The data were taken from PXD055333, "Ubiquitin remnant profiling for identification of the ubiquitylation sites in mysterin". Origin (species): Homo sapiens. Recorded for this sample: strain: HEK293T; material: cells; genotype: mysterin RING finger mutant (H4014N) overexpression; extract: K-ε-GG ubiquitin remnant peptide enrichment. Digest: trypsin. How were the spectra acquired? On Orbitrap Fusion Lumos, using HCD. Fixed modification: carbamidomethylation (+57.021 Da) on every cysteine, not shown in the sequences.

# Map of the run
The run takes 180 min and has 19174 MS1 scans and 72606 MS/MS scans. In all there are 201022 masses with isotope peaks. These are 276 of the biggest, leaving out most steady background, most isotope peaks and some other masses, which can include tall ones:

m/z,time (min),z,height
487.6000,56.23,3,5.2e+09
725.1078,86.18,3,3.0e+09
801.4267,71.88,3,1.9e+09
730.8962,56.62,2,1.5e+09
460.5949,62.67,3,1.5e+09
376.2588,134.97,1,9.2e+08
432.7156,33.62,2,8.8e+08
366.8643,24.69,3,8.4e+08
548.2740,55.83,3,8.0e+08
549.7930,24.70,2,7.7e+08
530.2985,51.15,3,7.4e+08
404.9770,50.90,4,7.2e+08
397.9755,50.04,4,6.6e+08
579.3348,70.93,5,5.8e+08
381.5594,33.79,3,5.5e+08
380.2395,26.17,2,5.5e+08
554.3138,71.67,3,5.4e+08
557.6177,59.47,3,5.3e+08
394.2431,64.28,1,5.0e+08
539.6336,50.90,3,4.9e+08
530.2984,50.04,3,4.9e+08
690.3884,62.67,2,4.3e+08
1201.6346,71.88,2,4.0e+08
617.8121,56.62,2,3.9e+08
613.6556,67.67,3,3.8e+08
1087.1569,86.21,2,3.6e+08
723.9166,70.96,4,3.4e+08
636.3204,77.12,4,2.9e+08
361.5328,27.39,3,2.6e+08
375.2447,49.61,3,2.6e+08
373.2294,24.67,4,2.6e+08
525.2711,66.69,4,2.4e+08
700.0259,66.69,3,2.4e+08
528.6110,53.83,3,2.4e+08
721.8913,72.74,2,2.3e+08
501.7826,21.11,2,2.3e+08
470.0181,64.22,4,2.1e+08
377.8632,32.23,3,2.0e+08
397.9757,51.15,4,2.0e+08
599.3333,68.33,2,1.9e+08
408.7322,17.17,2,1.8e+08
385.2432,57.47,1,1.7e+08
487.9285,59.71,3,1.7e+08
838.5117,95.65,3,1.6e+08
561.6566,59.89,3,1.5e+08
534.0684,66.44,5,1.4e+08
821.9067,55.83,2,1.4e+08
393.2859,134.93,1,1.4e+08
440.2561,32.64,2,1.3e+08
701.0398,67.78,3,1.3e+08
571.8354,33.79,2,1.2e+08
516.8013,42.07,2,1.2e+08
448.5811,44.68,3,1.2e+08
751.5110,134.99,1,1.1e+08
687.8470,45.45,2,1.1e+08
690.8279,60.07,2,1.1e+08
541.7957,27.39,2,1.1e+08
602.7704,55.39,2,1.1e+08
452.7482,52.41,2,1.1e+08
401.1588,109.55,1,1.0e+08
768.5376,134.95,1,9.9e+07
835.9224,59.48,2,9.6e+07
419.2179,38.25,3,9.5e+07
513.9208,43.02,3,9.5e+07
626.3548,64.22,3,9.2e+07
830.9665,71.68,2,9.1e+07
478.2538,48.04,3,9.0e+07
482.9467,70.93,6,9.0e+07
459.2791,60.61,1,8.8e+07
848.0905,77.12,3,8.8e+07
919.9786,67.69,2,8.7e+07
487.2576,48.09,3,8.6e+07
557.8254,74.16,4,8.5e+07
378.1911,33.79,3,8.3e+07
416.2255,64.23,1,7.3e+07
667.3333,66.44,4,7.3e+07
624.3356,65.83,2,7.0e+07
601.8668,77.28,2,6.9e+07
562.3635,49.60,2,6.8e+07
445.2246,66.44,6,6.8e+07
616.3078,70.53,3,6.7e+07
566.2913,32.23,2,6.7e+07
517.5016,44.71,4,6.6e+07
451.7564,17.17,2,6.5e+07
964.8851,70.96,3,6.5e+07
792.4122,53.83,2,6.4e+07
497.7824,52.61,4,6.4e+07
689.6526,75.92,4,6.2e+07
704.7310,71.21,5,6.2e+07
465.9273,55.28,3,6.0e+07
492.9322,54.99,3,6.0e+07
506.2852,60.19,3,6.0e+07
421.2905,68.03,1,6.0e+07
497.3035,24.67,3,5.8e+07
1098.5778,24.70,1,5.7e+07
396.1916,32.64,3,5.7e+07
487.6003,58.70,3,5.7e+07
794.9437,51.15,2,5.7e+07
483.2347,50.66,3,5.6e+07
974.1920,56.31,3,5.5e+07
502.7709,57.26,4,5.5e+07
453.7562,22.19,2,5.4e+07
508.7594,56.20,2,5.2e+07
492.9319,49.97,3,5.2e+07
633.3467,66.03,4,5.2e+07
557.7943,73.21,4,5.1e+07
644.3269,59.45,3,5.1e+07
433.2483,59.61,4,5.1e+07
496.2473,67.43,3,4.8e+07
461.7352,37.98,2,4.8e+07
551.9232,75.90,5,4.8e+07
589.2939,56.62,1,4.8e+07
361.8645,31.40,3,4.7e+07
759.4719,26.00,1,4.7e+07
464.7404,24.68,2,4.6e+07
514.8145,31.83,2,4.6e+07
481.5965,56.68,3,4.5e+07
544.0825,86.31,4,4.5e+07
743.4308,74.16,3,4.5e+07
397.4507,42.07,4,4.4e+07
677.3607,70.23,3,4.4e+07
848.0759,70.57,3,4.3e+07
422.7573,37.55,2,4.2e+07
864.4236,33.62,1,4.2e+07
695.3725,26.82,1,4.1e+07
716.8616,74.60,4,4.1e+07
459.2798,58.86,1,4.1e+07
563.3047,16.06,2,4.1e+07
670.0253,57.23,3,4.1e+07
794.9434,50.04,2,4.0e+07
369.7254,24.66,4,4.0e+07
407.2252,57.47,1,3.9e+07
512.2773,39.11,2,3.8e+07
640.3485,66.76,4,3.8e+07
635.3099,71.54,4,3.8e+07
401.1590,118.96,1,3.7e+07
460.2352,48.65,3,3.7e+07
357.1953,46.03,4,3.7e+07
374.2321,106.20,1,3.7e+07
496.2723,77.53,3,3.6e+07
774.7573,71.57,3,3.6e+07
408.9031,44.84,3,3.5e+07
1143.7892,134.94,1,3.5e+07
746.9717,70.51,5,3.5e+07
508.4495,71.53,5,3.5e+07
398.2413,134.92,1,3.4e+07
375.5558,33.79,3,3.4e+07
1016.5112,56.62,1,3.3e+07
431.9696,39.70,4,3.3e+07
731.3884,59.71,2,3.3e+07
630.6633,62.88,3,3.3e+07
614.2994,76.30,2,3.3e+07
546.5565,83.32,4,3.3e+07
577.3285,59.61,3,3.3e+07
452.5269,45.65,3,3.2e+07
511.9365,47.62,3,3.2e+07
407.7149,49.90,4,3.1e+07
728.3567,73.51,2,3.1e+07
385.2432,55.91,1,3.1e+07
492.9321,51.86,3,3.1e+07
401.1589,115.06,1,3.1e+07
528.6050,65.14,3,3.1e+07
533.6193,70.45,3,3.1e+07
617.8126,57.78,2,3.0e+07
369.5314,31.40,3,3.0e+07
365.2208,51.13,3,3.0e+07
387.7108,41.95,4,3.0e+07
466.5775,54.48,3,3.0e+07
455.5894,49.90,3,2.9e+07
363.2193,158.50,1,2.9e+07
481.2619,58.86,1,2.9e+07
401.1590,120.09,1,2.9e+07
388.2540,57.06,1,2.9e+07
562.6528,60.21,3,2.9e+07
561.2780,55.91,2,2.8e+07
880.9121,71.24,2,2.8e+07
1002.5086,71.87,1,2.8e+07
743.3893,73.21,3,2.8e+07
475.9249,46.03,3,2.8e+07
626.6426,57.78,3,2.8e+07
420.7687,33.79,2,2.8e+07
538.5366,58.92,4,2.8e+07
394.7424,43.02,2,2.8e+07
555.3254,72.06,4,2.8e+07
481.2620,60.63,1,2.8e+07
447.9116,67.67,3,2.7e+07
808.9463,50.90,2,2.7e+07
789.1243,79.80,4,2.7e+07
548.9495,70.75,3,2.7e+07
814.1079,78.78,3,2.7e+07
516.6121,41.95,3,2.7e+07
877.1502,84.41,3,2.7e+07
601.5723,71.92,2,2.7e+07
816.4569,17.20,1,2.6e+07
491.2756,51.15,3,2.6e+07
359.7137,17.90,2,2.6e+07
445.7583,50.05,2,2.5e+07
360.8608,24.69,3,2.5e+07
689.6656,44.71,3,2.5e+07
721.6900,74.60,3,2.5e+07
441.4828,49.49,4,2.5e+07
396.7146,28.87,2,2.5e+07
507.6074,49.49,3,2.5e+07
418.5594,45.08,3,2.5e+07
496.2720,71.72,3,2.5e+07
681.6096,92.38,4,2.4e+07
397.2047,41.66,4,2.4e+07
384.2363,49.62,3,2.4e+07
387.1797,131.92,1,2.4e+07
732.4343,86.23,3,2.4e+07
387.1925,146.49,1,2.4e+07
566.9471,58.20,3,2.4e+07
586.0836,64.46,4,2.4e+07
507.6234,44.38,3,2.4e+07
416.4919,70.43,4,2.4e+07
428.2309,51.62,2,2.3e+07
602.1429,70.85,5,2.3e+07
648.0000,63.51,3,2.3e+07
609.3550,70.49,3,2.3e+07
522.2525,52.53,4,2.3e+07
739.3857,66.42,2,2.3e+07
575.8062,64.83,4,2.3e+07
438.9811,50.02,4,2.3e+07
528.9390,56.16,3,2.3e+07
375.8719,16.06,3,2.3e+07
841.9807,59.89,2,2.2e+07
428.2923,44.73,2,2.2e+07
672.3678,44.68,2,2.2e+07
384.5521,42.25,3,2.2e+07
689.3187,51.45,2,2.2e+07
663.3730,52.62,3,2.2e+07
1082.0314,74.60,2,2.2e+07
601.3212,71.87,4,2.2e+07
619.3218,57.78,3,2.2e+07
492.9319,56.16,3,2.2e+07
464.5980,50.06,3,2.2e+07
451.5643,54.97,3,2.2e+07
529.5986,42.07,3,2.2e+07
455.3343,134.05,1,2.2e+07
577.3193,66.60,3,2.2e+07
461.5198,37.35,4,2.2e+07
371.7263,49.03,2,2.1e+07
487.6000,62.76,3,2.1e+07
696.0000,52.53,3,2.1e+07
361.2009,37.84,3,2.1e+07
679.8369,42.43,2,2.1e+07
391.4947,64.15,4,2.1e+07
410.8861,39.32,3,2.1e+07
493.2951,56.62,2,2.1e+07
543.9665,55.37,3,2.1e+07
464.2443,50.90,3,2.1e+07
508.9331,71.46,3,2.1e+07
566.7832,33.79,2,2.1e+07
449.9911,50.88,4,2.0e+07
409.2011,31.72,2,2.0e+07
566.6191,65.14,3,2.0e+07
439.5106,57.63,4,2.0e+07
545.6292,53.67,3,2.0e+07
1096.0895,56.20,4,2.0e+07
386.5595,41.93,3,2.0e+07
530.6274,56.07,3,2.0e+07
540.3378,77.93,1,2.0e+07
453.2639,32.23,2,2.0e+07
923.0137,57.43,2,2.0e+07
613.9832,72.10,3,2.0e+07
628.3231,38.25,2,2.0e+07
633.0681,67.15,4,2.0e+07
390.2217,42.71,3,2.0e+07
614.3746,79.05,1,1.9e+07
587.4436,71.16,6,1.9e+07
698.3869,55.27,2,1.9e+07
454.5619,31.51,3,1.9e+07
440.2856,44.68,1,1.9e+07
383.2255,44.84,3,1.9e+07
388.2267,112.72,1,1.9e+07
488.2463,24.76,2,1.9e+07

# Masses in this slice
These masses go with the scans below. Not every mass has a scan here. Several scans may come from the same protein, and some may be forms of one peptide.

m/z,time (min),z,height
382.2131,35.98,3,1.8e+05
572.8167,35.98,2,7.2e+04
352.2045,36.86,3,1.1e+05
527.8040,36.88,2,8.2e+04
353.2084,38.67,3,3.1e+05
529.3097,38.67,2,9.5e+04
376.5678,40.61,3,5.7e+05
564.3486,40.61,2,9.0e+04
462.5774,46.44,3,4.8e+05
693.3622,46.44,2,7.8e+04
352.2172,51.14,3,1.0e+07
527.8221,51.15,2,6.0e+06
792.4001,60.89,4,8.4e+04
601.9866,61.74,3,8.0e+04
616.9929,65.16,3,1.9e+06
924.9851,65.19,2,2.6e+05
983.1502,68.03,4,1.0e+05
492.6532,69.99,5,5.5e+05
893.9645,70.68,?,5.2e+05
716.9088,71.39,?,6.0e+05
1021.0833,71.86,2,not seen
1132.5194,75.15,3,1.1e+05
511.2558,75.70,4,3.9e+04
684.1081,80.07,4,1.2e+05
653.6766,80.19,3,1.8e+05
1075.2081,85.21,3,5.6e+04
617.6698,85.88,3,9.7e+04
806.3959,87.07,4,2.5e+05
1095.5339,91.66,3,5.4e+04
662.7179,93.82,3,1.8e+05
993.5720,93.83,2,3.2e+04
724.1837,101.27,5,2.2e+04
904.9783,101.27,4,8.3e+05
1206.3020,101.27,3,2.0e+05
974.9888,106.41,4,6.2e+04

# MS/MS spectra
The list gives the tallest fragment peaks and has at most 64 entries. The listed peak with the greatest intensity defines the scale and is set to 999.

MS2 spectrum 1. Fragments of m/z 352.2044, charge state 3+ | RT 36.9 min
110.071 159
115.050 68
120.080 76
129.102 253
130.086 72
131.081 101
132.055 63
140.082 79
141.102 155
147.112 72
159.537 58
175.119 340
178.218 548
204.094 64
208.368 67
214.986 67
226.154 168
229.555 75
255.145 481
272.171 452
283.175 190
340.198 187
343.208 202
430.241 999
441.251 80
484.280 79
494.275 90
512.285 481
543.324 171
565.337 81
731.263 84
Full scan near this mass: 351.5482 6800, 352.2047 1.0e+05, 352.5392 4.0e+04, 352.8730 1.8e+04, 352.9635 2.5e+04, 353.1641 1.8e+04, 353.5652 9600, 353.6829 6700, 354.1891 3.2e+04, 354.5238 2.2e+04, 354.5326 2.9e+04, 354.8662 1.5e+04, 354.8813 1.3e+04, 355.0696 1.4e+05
Shortlist:
- K[+114.0429]PTALSAPR [99%]
Peak annotations:
175.119,y1
255.145,y2-NH3
272.171,y2
340.198,b2
343.208,y3
430.241,y4
494.275,b4-H2O
512.285,b4
543.324,y5

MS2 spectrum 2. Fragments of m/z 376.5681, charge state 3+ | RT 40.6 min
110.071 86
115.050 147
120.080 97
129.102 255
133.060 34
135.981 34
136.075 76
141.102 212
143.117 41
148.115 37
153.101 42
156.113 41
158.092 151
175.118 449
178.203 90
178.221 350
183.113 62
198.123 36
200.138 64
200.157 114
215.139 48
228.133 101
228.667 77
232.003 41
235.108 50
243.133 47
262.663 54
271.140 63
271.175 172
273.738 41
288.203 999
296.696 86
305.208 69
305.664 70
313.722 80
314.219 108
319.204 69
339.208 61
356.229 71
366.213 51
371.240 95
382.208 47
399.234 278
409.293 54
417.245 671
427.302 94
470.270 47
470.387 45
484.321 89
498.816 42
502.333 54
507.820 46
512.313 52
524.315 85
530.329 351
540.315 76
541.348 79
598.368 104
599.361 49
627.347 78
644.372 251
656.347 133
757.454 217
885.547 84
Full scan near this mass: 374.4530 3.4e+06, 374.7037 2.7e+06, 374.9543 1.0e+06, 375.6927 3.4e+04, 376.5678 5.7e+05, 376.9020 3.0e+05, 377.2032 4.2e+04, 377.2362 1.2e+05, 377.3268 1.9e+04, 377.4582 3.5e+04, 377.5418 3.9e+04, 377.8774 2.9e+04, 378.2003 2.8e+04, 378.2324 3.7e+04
Shortlist:
- KK[+114.0429]INLELR [85%]
- K[+114.0429]KINLELR [15%]
Peak annotations (top candidate):
158.092,y1-NH3
175.118,y1
200.138,internal IN-CO
215.139,internal LE-CO
228.133,internal IN
243.133,internal LE
271.175,y2-NH3
288.203,y2
356.229,b5^2
371.240,b2
399.234,y3-H2O
417.245,y3
470.270,internal K[+114.0429]IN
484.321,b3
512.313,y4-H2O
530.329,y4
598.368,b4
627.347,y5-NH3
644.372,y5
757.454,y6

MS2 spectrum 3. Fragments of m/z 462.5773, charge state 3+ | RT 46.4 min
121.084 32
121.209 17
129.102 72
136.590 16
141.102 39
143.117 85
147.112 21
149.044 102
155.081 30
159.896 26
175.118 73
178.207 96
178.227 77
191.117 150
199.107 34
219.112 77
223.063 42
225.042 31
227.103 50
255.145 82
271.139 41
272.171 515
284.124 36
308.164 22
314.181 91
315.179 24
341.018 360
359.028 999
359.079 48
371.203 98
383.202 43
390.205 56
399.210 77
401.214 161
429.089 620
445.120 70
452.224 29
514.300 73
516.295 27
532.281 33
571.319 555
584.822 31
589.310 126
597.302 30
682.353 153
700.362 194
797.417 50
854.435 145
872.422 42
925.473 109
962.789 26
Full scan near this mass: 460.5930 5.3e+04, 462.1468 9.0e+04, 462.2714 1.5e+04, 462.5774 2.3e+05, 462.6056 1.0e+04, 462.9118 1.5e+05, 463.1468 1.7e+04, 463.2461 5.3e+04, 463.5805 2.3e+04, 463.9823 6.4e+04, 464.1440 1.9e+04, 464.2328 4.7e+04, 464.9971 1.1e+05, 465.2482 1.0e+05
Shortlist:
- FAK[+114.0429]AGPEGIEPR [99%]
Peak annotations:
136.590,y2^2
155.081,internal GP
175.118,y1
191.117,a2
199.107,internal PE-CO
219.112,b2
227.103,internal PE
255.145,y2-NH3
272.171,y2
284.124,internal GPE
314.181,internal AK[+114.0429]
371.203,internal K[+114.0429]AG
383.202,y3-H2O
390.205,y7-H2O^2
399.210,y7^2
401.214,y3
514.300,y4
532.281,b4
571.319,y5
589.310,b5
597.302,b11-H2O^2
682.353,y6-H2O
700.362,y6
797.417,y7
854.435,y8
872.422,b8
925.473,y9

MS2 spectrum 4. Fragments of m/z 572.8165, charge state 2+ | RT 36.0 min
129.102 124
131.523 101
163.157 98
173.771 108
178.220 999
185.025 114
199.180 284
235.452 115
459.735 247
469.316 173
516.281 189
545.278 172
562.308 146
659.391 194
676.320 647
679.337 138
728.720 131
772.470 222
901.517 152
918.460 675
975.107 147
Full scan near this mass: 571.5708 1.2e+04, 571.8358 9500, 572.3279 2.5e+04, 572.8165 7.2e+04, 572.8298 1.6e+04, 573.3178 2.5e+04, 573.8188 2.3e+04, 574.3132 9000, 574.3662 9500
Shortlist:
- LLK[+114.0429]MQNQR [99%]
Peak annotations:
199.180,a2
459.735,y6^2
469.316,b3
516.281,y7^2
545.278,y4
676.320,y5
918.460,y6

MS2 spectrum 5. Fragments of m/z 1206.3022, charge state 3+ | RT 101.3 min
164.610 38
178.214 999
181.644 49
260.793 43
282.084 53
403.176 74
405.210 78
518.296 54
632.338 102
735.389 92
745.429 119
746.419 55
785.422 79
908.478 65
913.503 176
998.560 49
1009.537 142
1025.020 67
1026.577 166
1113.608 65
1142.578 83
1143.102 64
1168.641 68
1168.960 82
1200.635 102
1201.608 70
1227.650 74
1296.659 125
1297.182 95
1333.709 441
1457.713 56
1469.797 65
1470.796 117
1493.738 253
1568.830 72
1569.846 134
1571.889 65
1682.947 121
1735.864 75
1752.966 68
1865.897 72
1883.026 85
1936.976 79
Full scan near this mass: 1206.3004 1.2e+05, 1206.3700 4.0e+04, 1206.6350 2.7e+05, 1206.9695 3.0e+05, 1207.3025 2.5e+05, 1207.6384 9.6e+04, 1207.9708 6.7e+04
Shortlist:
- KLELSDNIISGGLEVLAEK[+114.0429]CPNLTYLNLSGNK [99%]
Peak annotations:
403.176,internal K[+114.0429]C
405.210,y4
518.296,y5
632.338,y6
735.389,b14^2
745.429,y7
908.478,y8
913.503,b8
1009.537,y9
1025.020,y17^2
1026.577,b9
1113.608,b10
1142.578,b20^2
1200.635,precursor-NH3^3
1227.650,b12
1333.709,y12
1469.797,b14
1493.738,y13
1568.830,b15
1569.846,b15 isotope
1735.864,y14
1752.966,b17

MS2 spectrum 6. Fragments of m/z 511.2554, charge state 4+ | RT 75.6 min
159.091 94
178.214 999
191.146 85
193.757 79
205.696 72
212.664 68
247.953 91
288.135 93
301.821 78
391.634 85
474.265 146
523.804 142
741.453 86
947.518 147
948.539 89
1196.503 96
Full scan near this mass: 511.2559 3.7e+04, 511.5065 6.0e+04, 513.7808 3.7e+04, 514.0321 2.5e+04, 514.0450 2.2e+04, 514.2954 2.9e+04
Shortlist:
- SMEDFVTWVDSSKIK[+114.0429]R [30%]
- SMEDFVTWVDSSK[+114.0429]IKR [30%]
Peak annotations (top candidate):
159.091,Imm-W
474.265,y7^2
523.804,y8^2
947.518,y7

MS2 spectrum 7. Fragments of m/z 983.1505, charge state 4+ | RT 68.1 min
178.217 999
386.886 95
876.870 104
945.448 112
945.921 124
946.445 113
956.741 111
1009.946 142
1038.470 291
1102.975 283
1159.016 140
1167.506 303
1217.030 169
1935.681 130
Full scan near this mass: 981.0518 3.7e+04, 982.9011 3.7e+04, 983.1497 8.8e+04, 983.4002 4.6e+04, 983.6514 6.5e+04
Shortlist:
- EEIQDEEDDDDYVEEGEEEEEEEEGGLRGEK[+114.0429]R picked at isotope +1 [60%]
Peak annotations:
1009.946,y16^2
1038.470,y17^2
1102.975,y18^2
1167.506,y19^2
1217.030,y20^2

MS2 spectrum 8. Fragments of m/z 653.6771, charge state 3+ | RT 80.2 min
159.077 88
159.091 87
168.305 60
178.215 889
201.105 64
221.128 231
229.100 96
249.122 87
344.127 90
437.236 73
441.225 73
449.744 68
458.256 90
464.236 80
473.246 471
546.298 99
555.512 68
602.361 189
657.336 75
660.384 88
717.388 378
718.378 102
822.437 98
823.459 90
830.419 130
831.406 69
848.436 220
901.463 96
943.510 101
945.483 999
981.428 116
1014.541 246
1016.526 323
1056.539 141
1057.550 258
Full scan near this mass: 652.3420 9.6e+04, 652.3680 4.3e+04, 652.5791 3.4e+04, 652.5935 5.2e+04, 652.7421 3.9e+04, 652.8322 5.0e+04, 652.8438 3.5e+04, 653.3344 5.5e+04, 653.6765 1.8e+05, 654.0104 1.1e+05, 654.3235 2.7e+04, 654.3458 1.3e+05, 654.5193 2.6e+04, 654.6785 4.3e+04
Shortlist:
- TGAMK[+114.0429]NLLAPMDTVLNR [90%]
Peak annotations:
159.077,b2
201.105,internal PM-CO
229.100,internal PM
344.127,internal PMD
464.236,y8-H2O^2
473.246,y8^2
602.361,y5
717.388,y6
830.419,b7
831.406,y7-NH3
848.436,y7
943.510,b8
945.483,y8
1014.541,b9
1016.526,y9

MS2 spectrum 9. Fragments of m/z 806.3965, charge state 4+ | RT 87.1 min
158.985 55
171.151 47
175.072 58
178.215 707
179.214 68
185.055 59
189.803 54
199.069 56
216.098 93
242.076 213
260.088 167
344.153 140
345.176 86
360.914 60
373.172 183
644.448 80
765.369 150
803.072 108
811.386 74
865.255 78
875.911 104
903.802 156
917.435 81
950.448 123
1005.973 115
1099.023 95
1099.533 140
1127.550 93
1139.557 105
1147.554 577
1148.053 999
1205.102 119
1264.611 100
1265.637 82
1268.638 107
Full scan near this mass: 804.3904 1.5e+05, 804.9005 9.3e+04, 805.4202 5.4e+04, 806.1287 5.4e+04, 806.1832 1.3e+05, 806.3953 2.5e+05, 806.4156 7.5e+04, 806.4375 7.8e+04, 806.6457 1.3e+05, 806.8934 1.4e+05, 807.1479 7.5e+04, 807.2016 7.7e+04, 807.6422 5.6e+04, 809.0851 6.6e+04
Shortlist:
- DSGLVSQQLPWLFEK[+114.0429]DHMVVGHWENR picked at isotope +1 [90%]
Peak annotations:
175.072,a2
185.055,b2-H2O
242.076,b3-H2O
260.088,b3
345.176,a4
373.172,b4
765.369,y17^3
803.072,y18^3
811.386,y12^2
875.911,y13^2
917.435,y21^3
1005.973,y15^2
1099.023,y16^2
1099.533,y16^2 isotope
1127.550,y9
1147.554,y17^2
1148.053,y17^2 isotope
1264.611,y10

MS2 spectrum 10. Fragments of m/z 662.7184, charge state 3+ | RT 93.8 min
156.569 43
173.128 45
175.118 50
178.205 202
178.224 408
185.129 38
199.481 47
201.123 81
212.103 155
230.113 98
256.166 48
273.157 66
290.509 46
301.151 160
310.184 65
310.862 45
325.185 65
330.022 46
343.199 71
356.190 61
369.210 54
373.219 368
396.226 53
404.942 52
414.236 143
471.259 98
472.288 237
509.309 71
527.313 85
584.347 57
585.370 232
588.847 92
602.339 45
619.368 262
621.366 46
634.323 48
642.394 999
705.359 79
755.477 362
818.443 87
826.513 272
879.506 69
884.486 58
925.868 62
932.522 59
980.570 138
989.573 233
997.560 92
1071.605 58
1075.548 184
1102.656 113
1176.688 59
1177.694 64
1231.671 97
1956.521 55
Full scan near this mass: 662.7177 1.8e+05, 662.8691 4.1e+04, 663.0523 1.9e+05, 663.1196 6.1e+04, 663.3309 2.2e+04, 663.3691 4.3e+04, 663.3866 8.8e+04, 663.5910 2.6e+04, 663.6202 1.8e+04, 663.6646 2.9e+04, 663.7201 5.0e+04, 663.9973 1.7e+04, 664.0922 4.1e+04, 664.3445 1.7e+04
Shortlist:
- ASAALLDK[+114.0429]LYALGLVPTR [99%]
Peak annotations:
175.118,y1
185.129,internal AL
212.103,b3-H2O
230.113,b3
256.166,internal AAL
273.157,a4
301.151,b4
343.199,internal SAAL
356.190,y3-NH3
373.219,y3
396.226,b5-H2O
414.236,b5
471.259,internal LDK[+114.0429]
472.288,y4
509.309,b6-H2O
527.313,b6
585.370,y5
634.323,internal DK[+114.0429]LY
642.394,y6
755.477,y7
826.513,y8
884.486,b8
989.573,y9
997.560,b9
1102.656,y10
1231.671,b11

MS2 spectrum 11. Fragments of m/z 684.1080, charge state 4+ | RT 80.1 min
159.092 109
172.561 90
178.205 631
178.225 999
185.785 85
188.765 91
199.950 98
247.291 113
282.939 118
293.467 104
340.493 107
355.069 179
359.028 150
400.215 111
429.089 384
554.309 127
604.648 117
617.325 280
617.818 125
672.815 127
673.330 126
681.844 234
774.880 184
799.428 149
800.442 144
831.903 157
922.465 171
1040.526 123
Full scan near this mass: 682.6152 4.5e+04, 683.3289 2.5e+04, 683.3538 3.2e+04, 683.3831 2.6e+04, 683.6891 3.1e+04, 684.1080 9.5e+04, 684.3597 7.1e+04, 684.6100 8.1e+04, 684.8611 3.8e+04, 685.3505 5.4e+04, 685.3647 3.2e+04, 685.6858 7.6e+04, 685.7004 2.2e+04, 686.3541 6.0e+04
Shortlist:
- LLK[+114.0429]QVDFLNWEVTDHNLHELR [90%]
Peak annotations:
159.092,Imm-W
400.215,y3-NH3
554.309,y4
617.325,y10^2
673.330,y11-NH3^2
681.844,y11^2
774.880,y12^2
800.442,b12^2
831.903,y13^2

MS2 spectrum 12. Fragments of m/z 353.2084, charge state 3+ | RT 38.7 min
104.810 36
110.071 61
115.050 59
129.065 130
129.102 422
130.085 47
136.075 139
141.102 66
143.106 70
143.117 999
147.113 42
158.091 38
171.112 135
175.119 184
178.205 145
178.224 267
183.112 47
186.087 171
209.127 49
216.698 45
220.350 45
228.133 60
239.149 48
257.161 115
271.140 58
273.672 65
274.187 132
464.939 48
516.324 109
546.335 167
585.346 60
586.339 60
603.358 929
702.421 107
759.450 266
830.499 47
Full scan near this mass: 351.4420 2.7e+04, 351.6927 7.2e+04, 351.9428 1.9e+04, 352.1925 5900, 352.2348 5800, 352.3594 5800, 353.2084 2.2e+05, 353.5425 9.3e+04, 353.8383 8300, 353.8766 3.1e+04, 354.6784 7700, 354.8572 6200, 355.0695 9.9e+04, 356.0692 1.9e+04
Shortlist:
- GLGAGVSK[+114.0429]VR [99%]
Peak annotations:
129.065,internal GA
143.117,a2
158.091,y1-NH3
171.112,b2
175.119,y1
186.087,internal GAG
228.133,b3
257.161,y2-NH3
274.187,y2
516.324,y3
585.346,y4-H2O
586.339,y4-NH3
603.358,y4
702.421,y5
759.450,y6

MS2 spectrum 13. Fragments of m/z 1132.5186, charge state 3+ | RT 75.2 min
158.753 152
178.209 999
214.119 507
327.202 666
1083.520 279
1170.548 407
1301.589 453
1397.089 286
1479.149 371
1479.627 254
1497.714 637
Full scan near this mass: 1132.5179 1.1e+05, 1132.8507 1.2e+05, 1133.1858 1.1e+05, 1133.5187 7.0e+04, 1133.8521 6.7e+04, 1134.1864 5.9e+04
Shortlist:
- VNLIYGTISDGCTEQSCPVMSGGPK[+114.0429]YEYR [90%]
Peak annotations:
214.119,b2
327.202,b3
1083.520,y8
1170.548,y9
1301.589,y10
1397.089,y24^2
1497.714,y12

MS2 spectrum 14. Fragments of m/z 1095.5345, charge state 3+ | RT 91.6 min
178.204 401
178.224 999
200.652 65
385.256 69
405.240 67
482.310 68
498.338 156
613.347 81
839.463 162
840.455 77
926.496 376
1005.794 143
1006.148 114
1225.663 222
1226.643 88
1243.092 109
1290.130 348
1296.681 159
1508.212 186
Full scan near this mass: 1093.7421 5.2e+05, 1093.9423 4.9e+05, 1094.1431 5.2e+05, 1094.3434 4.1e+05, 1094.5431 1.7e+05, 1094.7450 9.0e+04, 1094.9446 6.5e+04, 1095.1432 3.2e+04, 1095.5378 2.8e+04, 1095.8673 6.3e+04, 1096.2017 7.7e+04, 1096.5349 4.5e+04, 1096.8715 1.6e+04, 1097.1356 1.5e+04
Shortlist:
- GVIPSSLFLQDDEDDDELAGK[+114.0429]SPEDLPLR [90%]
Peak annotations:
385.256,y3
498.338,y4
839.463,y7
926.496,y8
1225.663,y10
1296.681,y11
1508.212,y26^2

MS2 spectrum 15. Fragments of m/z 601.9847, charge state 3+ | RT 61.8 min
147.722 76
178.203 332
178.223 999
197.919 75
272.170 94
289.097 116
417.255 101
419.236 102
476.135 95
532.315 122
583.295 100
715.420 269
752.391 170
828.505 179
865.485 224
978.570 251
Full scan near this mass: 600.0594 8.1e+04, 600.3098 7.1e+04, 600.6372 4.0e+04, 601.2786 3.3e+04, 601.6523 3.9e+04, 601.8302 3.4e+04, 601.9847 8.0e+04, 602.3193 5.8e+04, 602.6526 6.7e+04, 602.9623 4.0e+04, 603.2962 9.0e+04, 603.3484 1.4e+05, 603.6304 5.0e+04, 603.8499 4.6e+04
Shortlist:
- AGDTLSGTCLLIANK[+114.0429]R [60%]
Peak annotations:
417.255,y2
715.420,y5
828.505,y6

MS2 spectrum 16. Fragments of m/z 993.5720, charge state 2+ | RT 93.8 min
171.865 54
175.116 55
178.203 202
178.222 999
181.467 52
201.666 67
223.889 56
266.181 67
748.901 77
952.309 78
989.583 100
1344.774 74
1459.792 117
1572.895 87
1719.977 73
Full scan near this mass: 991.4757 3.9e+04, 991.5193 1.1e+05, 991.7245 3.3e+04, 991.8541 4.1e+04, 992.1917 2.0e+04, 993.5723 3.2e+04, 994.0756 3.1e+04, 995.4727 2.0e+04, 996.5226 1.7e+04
Shortlist:
- ASAALLDK[+114.0429]LYALGLVPTR [60%]
Peak annotations:
175.116,y1
989.583,y9
1344.774,b12
1572.895,y13

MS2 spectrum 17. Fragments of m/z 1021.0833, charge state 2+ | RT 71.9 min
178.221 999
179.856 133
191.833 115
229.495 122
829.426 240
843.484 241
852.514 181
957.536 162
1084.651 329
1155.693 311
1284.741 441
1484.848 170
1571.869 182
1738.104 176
Shortlist:
- IKDLSTVEALQNLK[+114.0429]NLK [85%]
- IKDLSTVEALQNLKNLK[+114.0429] [5%]
Peak annotations (top candidate):
957.536,b9
1084.651,y8
1155.693,y9
1284.741,y10
1484.848,y12
1571.869,y13

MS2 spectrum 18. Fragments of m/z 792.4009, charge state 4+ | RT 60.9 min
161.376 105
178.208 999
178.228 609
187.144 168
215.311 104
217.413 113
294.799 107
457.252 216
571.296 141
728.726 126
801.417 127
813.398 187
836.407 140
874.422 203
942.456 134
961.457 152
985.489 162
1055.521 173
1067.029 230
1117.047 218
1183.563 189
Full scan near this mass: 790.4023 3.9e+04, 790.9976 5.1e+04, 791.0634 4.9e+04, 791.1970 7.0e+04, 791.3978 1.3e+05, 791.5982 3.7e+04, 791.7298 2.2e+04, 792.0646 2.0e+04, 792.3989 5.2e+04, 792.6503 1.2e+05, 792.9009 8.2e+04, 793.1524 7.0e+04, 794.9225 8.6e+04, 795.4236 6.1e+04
Shortlist:
- ITAFLSSSKPYTEAASSK[+114.0429]QLENQNPQGR [60%]
- ITAFLSSSK[+114.0429]PYTEAASSKQLENQNPQGR [25%]
Peak annotations (top candidate):
187.144,a2
457.252,y4
571.296,y5
813.398,y7
874.422,y23^3
1055.521,y9
1183.563,y10

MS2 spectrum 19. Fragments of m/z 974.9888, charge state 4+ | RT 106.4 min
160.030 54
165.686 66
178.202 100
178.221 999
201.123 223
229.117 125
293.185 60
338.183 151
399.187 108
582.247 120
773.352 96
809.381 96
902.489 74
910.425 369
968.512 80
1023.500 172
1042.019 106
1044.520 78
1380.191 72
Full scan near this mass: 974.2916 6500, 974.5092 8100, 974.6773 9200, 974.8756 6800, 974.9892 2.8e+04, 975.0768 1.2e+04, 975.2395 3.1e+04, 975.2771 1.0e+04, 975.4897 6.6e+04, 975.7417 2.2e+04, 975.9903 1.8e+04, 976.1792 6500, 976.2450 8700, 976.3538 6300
Shortlist:
- DLSTVEALQNLK[+114.0429]NLK[+114.0429]SLDLFNCEITNLEDYR [30%]
Peak annotations:
201.123,a2
229.117,b2
338.183,y2
399.187,b4-H2O
582.247,y4
809.381,y6
910.425,y7
1023.500,y8

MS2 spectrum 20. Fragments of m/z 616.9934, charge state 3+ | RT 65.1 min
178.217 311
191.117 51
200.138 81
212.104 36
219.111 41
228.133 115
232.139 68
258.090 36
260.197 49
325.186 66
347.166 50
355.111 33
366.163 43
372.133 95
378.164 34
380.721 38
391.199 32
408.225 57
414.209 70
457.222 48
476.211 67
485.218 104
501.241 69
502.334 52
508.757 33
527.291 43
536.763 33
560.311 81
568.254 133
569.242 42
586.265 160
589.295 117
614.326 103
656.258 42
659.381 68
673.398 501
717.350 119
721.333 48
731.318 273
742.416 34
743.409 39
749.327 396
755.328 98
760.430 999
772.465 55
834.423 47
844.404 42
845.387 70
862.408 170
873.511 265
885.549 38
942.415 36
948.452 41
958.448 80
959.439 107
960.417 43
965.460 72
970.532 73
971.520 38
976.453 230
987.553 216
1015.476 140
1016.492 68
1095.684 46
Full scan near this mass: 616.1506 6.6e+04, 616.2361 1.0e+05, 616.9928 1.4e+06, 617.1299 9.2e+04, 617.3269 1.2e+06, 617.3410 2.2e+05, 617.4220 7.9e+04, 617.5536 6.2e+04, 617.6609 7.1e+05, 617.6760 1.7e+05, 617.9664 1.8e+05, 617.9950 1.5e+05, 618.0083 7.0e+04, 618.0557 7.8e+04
Shortlist:
- CPNLTYLNLSGNK[+114.0429]IK [99%]
Peak annotations:
200.138,internal NL-CO
212.104,internal PN
228.133,internal NL
258.090,b2
260.197,y2
325.186,internal PNL
372.133,b3
380.721,y6^2
391.199,internal YLN
414.209,internal GNK[+114.0429]
457.222,a4
485.218,b4
501.241,internal SGNK[+114.0429]
502.334,y3
527.291,internal GNK[+114.0429]I
568.254,b5-H2O
569.242,b5-NH3
586.265,b5
589.295,internal PNLTY
673.398,y5
721.333,a6
731.318,b6-H2O
742.416,y6-H2O
743.409,y6-NH3
749.327,b6
760.430,y6
844.404,b7-H2O
845.387,b7-NH3
862.408,b7
873.511,y7
958.448,b8-H2O
970.532,y8-NH3
976.453,b8
987.553,y8

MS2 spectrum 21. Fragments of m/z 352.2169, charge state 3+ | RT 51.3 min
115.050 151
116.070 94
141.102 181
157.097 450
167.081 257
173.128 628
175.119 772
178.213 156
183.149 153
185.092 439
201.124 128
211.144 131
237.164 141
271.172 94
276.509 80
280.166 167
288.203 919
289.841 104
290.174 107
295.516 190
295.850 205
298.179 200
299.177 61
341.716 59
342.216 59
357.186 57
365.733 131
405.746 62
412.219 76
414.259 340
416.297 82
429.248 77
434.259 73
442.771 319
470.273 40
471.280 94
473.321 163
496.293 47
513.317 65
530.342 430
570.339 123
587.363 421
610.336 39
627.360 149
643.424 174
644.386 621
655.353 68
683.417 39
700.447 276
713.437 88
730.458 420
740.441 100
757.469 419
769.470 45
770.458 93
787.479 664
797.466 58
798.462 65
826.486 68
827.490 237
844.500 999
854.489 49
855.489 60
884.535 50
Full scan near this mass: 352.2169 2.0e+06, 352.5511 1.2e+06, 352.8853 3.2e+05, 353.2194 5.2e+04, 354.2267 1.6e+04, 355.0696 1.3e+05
Shortlist:
- LPSLNK[+114.0429]LR [99%]
Peak annotations:
157.097,internal PS-CO
167.081,internal PS-H2O
173.128,internal SL-CO
175.119,y1
183.149,a2
185.092,internal PS
201.124,internal SL
211.144,b2
280.166,b3-H2O
288.203,y2
298.179,b3
357.186,internal NK[+114.0429]
412.219,internal PSLN
470.273,internal LNK[+114.0429]
471.280,y7^2
513.317,y3-NH3
530.342,y3
627.360,y4-NH3
644.386,y4
740.441,y5-NH3
757.469,y5
826.486,y6-H2O
844.500,y6

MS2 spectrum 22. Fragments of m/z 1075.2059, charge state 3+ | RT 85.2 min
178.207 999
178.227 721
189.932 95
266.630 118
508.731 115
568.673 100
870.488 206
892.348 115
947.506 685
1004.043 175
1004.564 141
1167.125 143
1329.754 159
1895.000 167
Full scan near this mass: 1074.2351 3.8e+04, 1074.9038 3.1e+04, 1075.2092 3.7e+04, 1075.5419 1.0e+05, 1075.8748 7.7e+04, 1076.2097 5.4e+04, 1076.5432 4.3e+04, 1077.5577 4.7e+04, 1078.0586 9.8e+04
Shortlist:
- FEEVEEEPEVIPGPPSESPGMLTK[+114.0429]LQIK [30%]
- FEEVEEEPEVIPGPPSESPGMLTKLQIK[+114.0429] [25%]
Peak annotations (top candidate):
870.488,y15^2
892.348,b7
947.506,y17^2
1004.043,y18^2
1329.754,y11

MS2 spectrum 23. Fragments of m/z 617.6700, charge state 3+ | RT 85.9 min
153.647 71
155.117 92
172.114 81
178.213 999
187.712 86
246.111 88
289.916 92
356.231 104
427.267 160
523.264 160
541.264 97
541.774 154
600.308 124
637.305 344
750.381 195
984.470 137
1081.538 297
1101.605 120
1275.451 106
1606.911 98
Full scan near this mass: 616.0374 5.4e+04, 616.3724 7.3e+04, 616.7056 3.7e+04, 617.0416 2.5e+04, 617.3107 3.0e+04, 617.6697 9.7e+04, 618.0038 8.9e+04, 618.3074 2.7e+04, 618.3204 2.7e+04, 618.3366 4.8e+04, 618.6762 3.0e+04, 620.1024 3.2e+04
Shortlist:
- VMLK[+114.0429]AIPSFLNSFNR [90%]
Peak annotations:
427.267,internal LK[+114.0429]A
523.264,y4
541.264,y9^2
637.305,y5
750.381,y6
984.470,y8
1081.538,y9
1101.605,b9

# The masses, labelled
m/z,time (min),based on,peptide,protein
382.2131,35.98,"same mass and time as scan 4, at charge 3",LLK[+114.0429]MQNQR,FTL
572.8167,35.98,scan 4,LLK[+114.0429]MQNQR,FTL
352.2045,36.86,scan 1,K[+114.0429]PTALSAPR,MOB3A
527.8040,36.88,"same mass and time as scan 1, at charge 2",K[+114.0429]PTALSAPR,MOB3A
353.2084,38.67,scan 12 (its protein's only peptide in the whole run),GLGAGVSK[+114.0429]VR,ARAP1 (rests on one peptide)
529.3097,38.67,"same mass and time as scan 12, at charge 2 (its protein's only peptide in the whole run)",GLGAGVSK[+114.0429]VR,ARAP1 (rests on one peptide)
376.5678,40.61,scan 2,KK[+114.0429]INLELR (site uncertain),ANP32E
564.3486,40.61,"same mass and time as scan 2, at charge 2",KK[+114.0429]INLELR (site uncertain),ANP32E
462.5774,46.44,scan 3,FAK[+114.0429]AGPEGIEPR,URB2
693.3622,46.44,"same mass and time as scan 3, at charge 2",FAK[+114.0429]AGPEGIEPR,URB2
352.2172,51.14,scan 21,LPSLNK[+114.0429]LR,ANP32E
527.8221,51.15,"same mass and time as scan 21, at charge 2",LPSLNK[+114.0429]LR,ANP32E
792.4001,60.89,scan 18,ITAFLSSSKPYTEAASSK[+114.0429]QLENQNPQGR (site uncertain),URB2
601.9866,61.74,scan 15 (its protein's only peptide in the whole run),AGDTLSGTCLLIANK[+114.0429]R (uncertain),"CARM1, if the peptide is right (rests on one peptide)"
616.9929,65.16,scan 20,CPNLTYLNLSGNK[+114.0429]IK,ANP32E
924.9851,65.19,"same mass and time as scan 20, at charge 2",CPNLTYLNLSGNK[+114.0429]IK,ANP32E
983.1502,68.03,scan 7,EEIQDEEDDDDYVEEGEEEEEEEEGGLRGEK[+114.0429]R picked at isotope +1 (uncertain),"ANP32E, if the peptide is right"
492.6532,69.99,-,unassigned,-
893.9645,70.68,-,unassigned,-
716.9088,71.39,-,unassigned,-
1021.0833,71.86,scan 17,IKDLSTVEALQNLK[+114.0429]NLK (site uncertain),ANP32E
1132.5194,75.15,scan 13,VNLIYGTISDGCTEQSCPVMSGGPK[+114.0429]YEYR,MOB3A
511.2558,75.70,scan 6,SMEDFVTWVDSSKIK[+114.0429]R (only a guess),"IMP3, if the peptide is right"
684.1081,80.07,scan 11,LLK[+114.0429]QVDFLNWEVTDHNLHELR,IMP3
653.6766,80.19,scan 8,TGAMK[+114.0429]NLLAPMDTVLNR,URB2
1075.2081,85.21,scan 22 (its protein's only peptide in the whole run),FEEVEEEPEVIPGPPSESPGMLTK[+114.0429]LQIK (only a guess),"PRPF3, if the peptide is right (rests on one peptide)"
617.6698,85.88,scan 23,VMLK[+114.0429]AIPSFLNSFNR,URB2
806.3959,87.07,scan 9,DSGLVSQQLPWLFEK[+114.0429]DHMVVGHWENR picked at isotope +1,URB2
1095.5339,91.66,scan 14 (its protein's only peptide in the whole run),GVIPSSLFLQDDEDDDELAGK[+114.0429]SPEDLPLR,WFS1 (rests on one peptide)
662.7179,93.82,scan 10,ASAALLDK[+114.0429]LYALGLVPTR,IMP3
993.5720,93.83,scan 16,ASAALLDK[+114.0429]LYALGLVPTR (uncertain),"IMP3, if the peptide is right"
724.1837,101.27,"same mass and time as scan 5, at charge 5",KLELSDNIISGGLEVLAEK[+114.0429]CPNLTYLNLSGNK,ANP32E
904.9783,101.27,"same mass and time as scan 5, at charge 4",KLELSDNIISGGLEVLAEK[+114.0429]CPNLTYLNLSGNK,ANP32E
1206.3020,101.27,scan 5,KLELSDNIISGGLEVLAEK[+114.0429]CPNLTYLNLSGNK,ANP32E
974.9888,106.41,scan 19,DLSTVEALQNLK[+114.0429]NLK[+114.0429]SLDLFNCEITNLEDYR (only a guess),"ANP32E, if the peptide is right"

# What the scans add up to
- Scans 1 and 13: 2 peptides of MOB kinase activator 3A (MOB3A, Q96BX8). These scans cover residues 72-100 and 109-117 of its 217 residues.
- Scans 2, 5, 17, 20 and 21: 5 peptides of Acidic leucine-rich nuclear phosphoprotein 32 family member E (ANP32E, Q9BTT0). These scans cover residues 5-12 and 60-116 of its 268 residues. Scans 7 and 19 may belong here too.
- Scans 3, 8, 9, 18 and 23: 5 peptides of Unhealthy ribosome biogenesis protein 2 homolog (URB2, Q14146). These scans cover residues 268-284, 830-867, 1026-1053 and 1384-1398 of its 1524 residues.
- Scans 10 and 11: 2 peptides of U3 small nucleolar ribonucleoprotein protein IMP3 (IMP3, Q9NV31). These scans cover residues 12-32 and 75-92 of its 184 residues. Scans 6 and 16 may belong here too.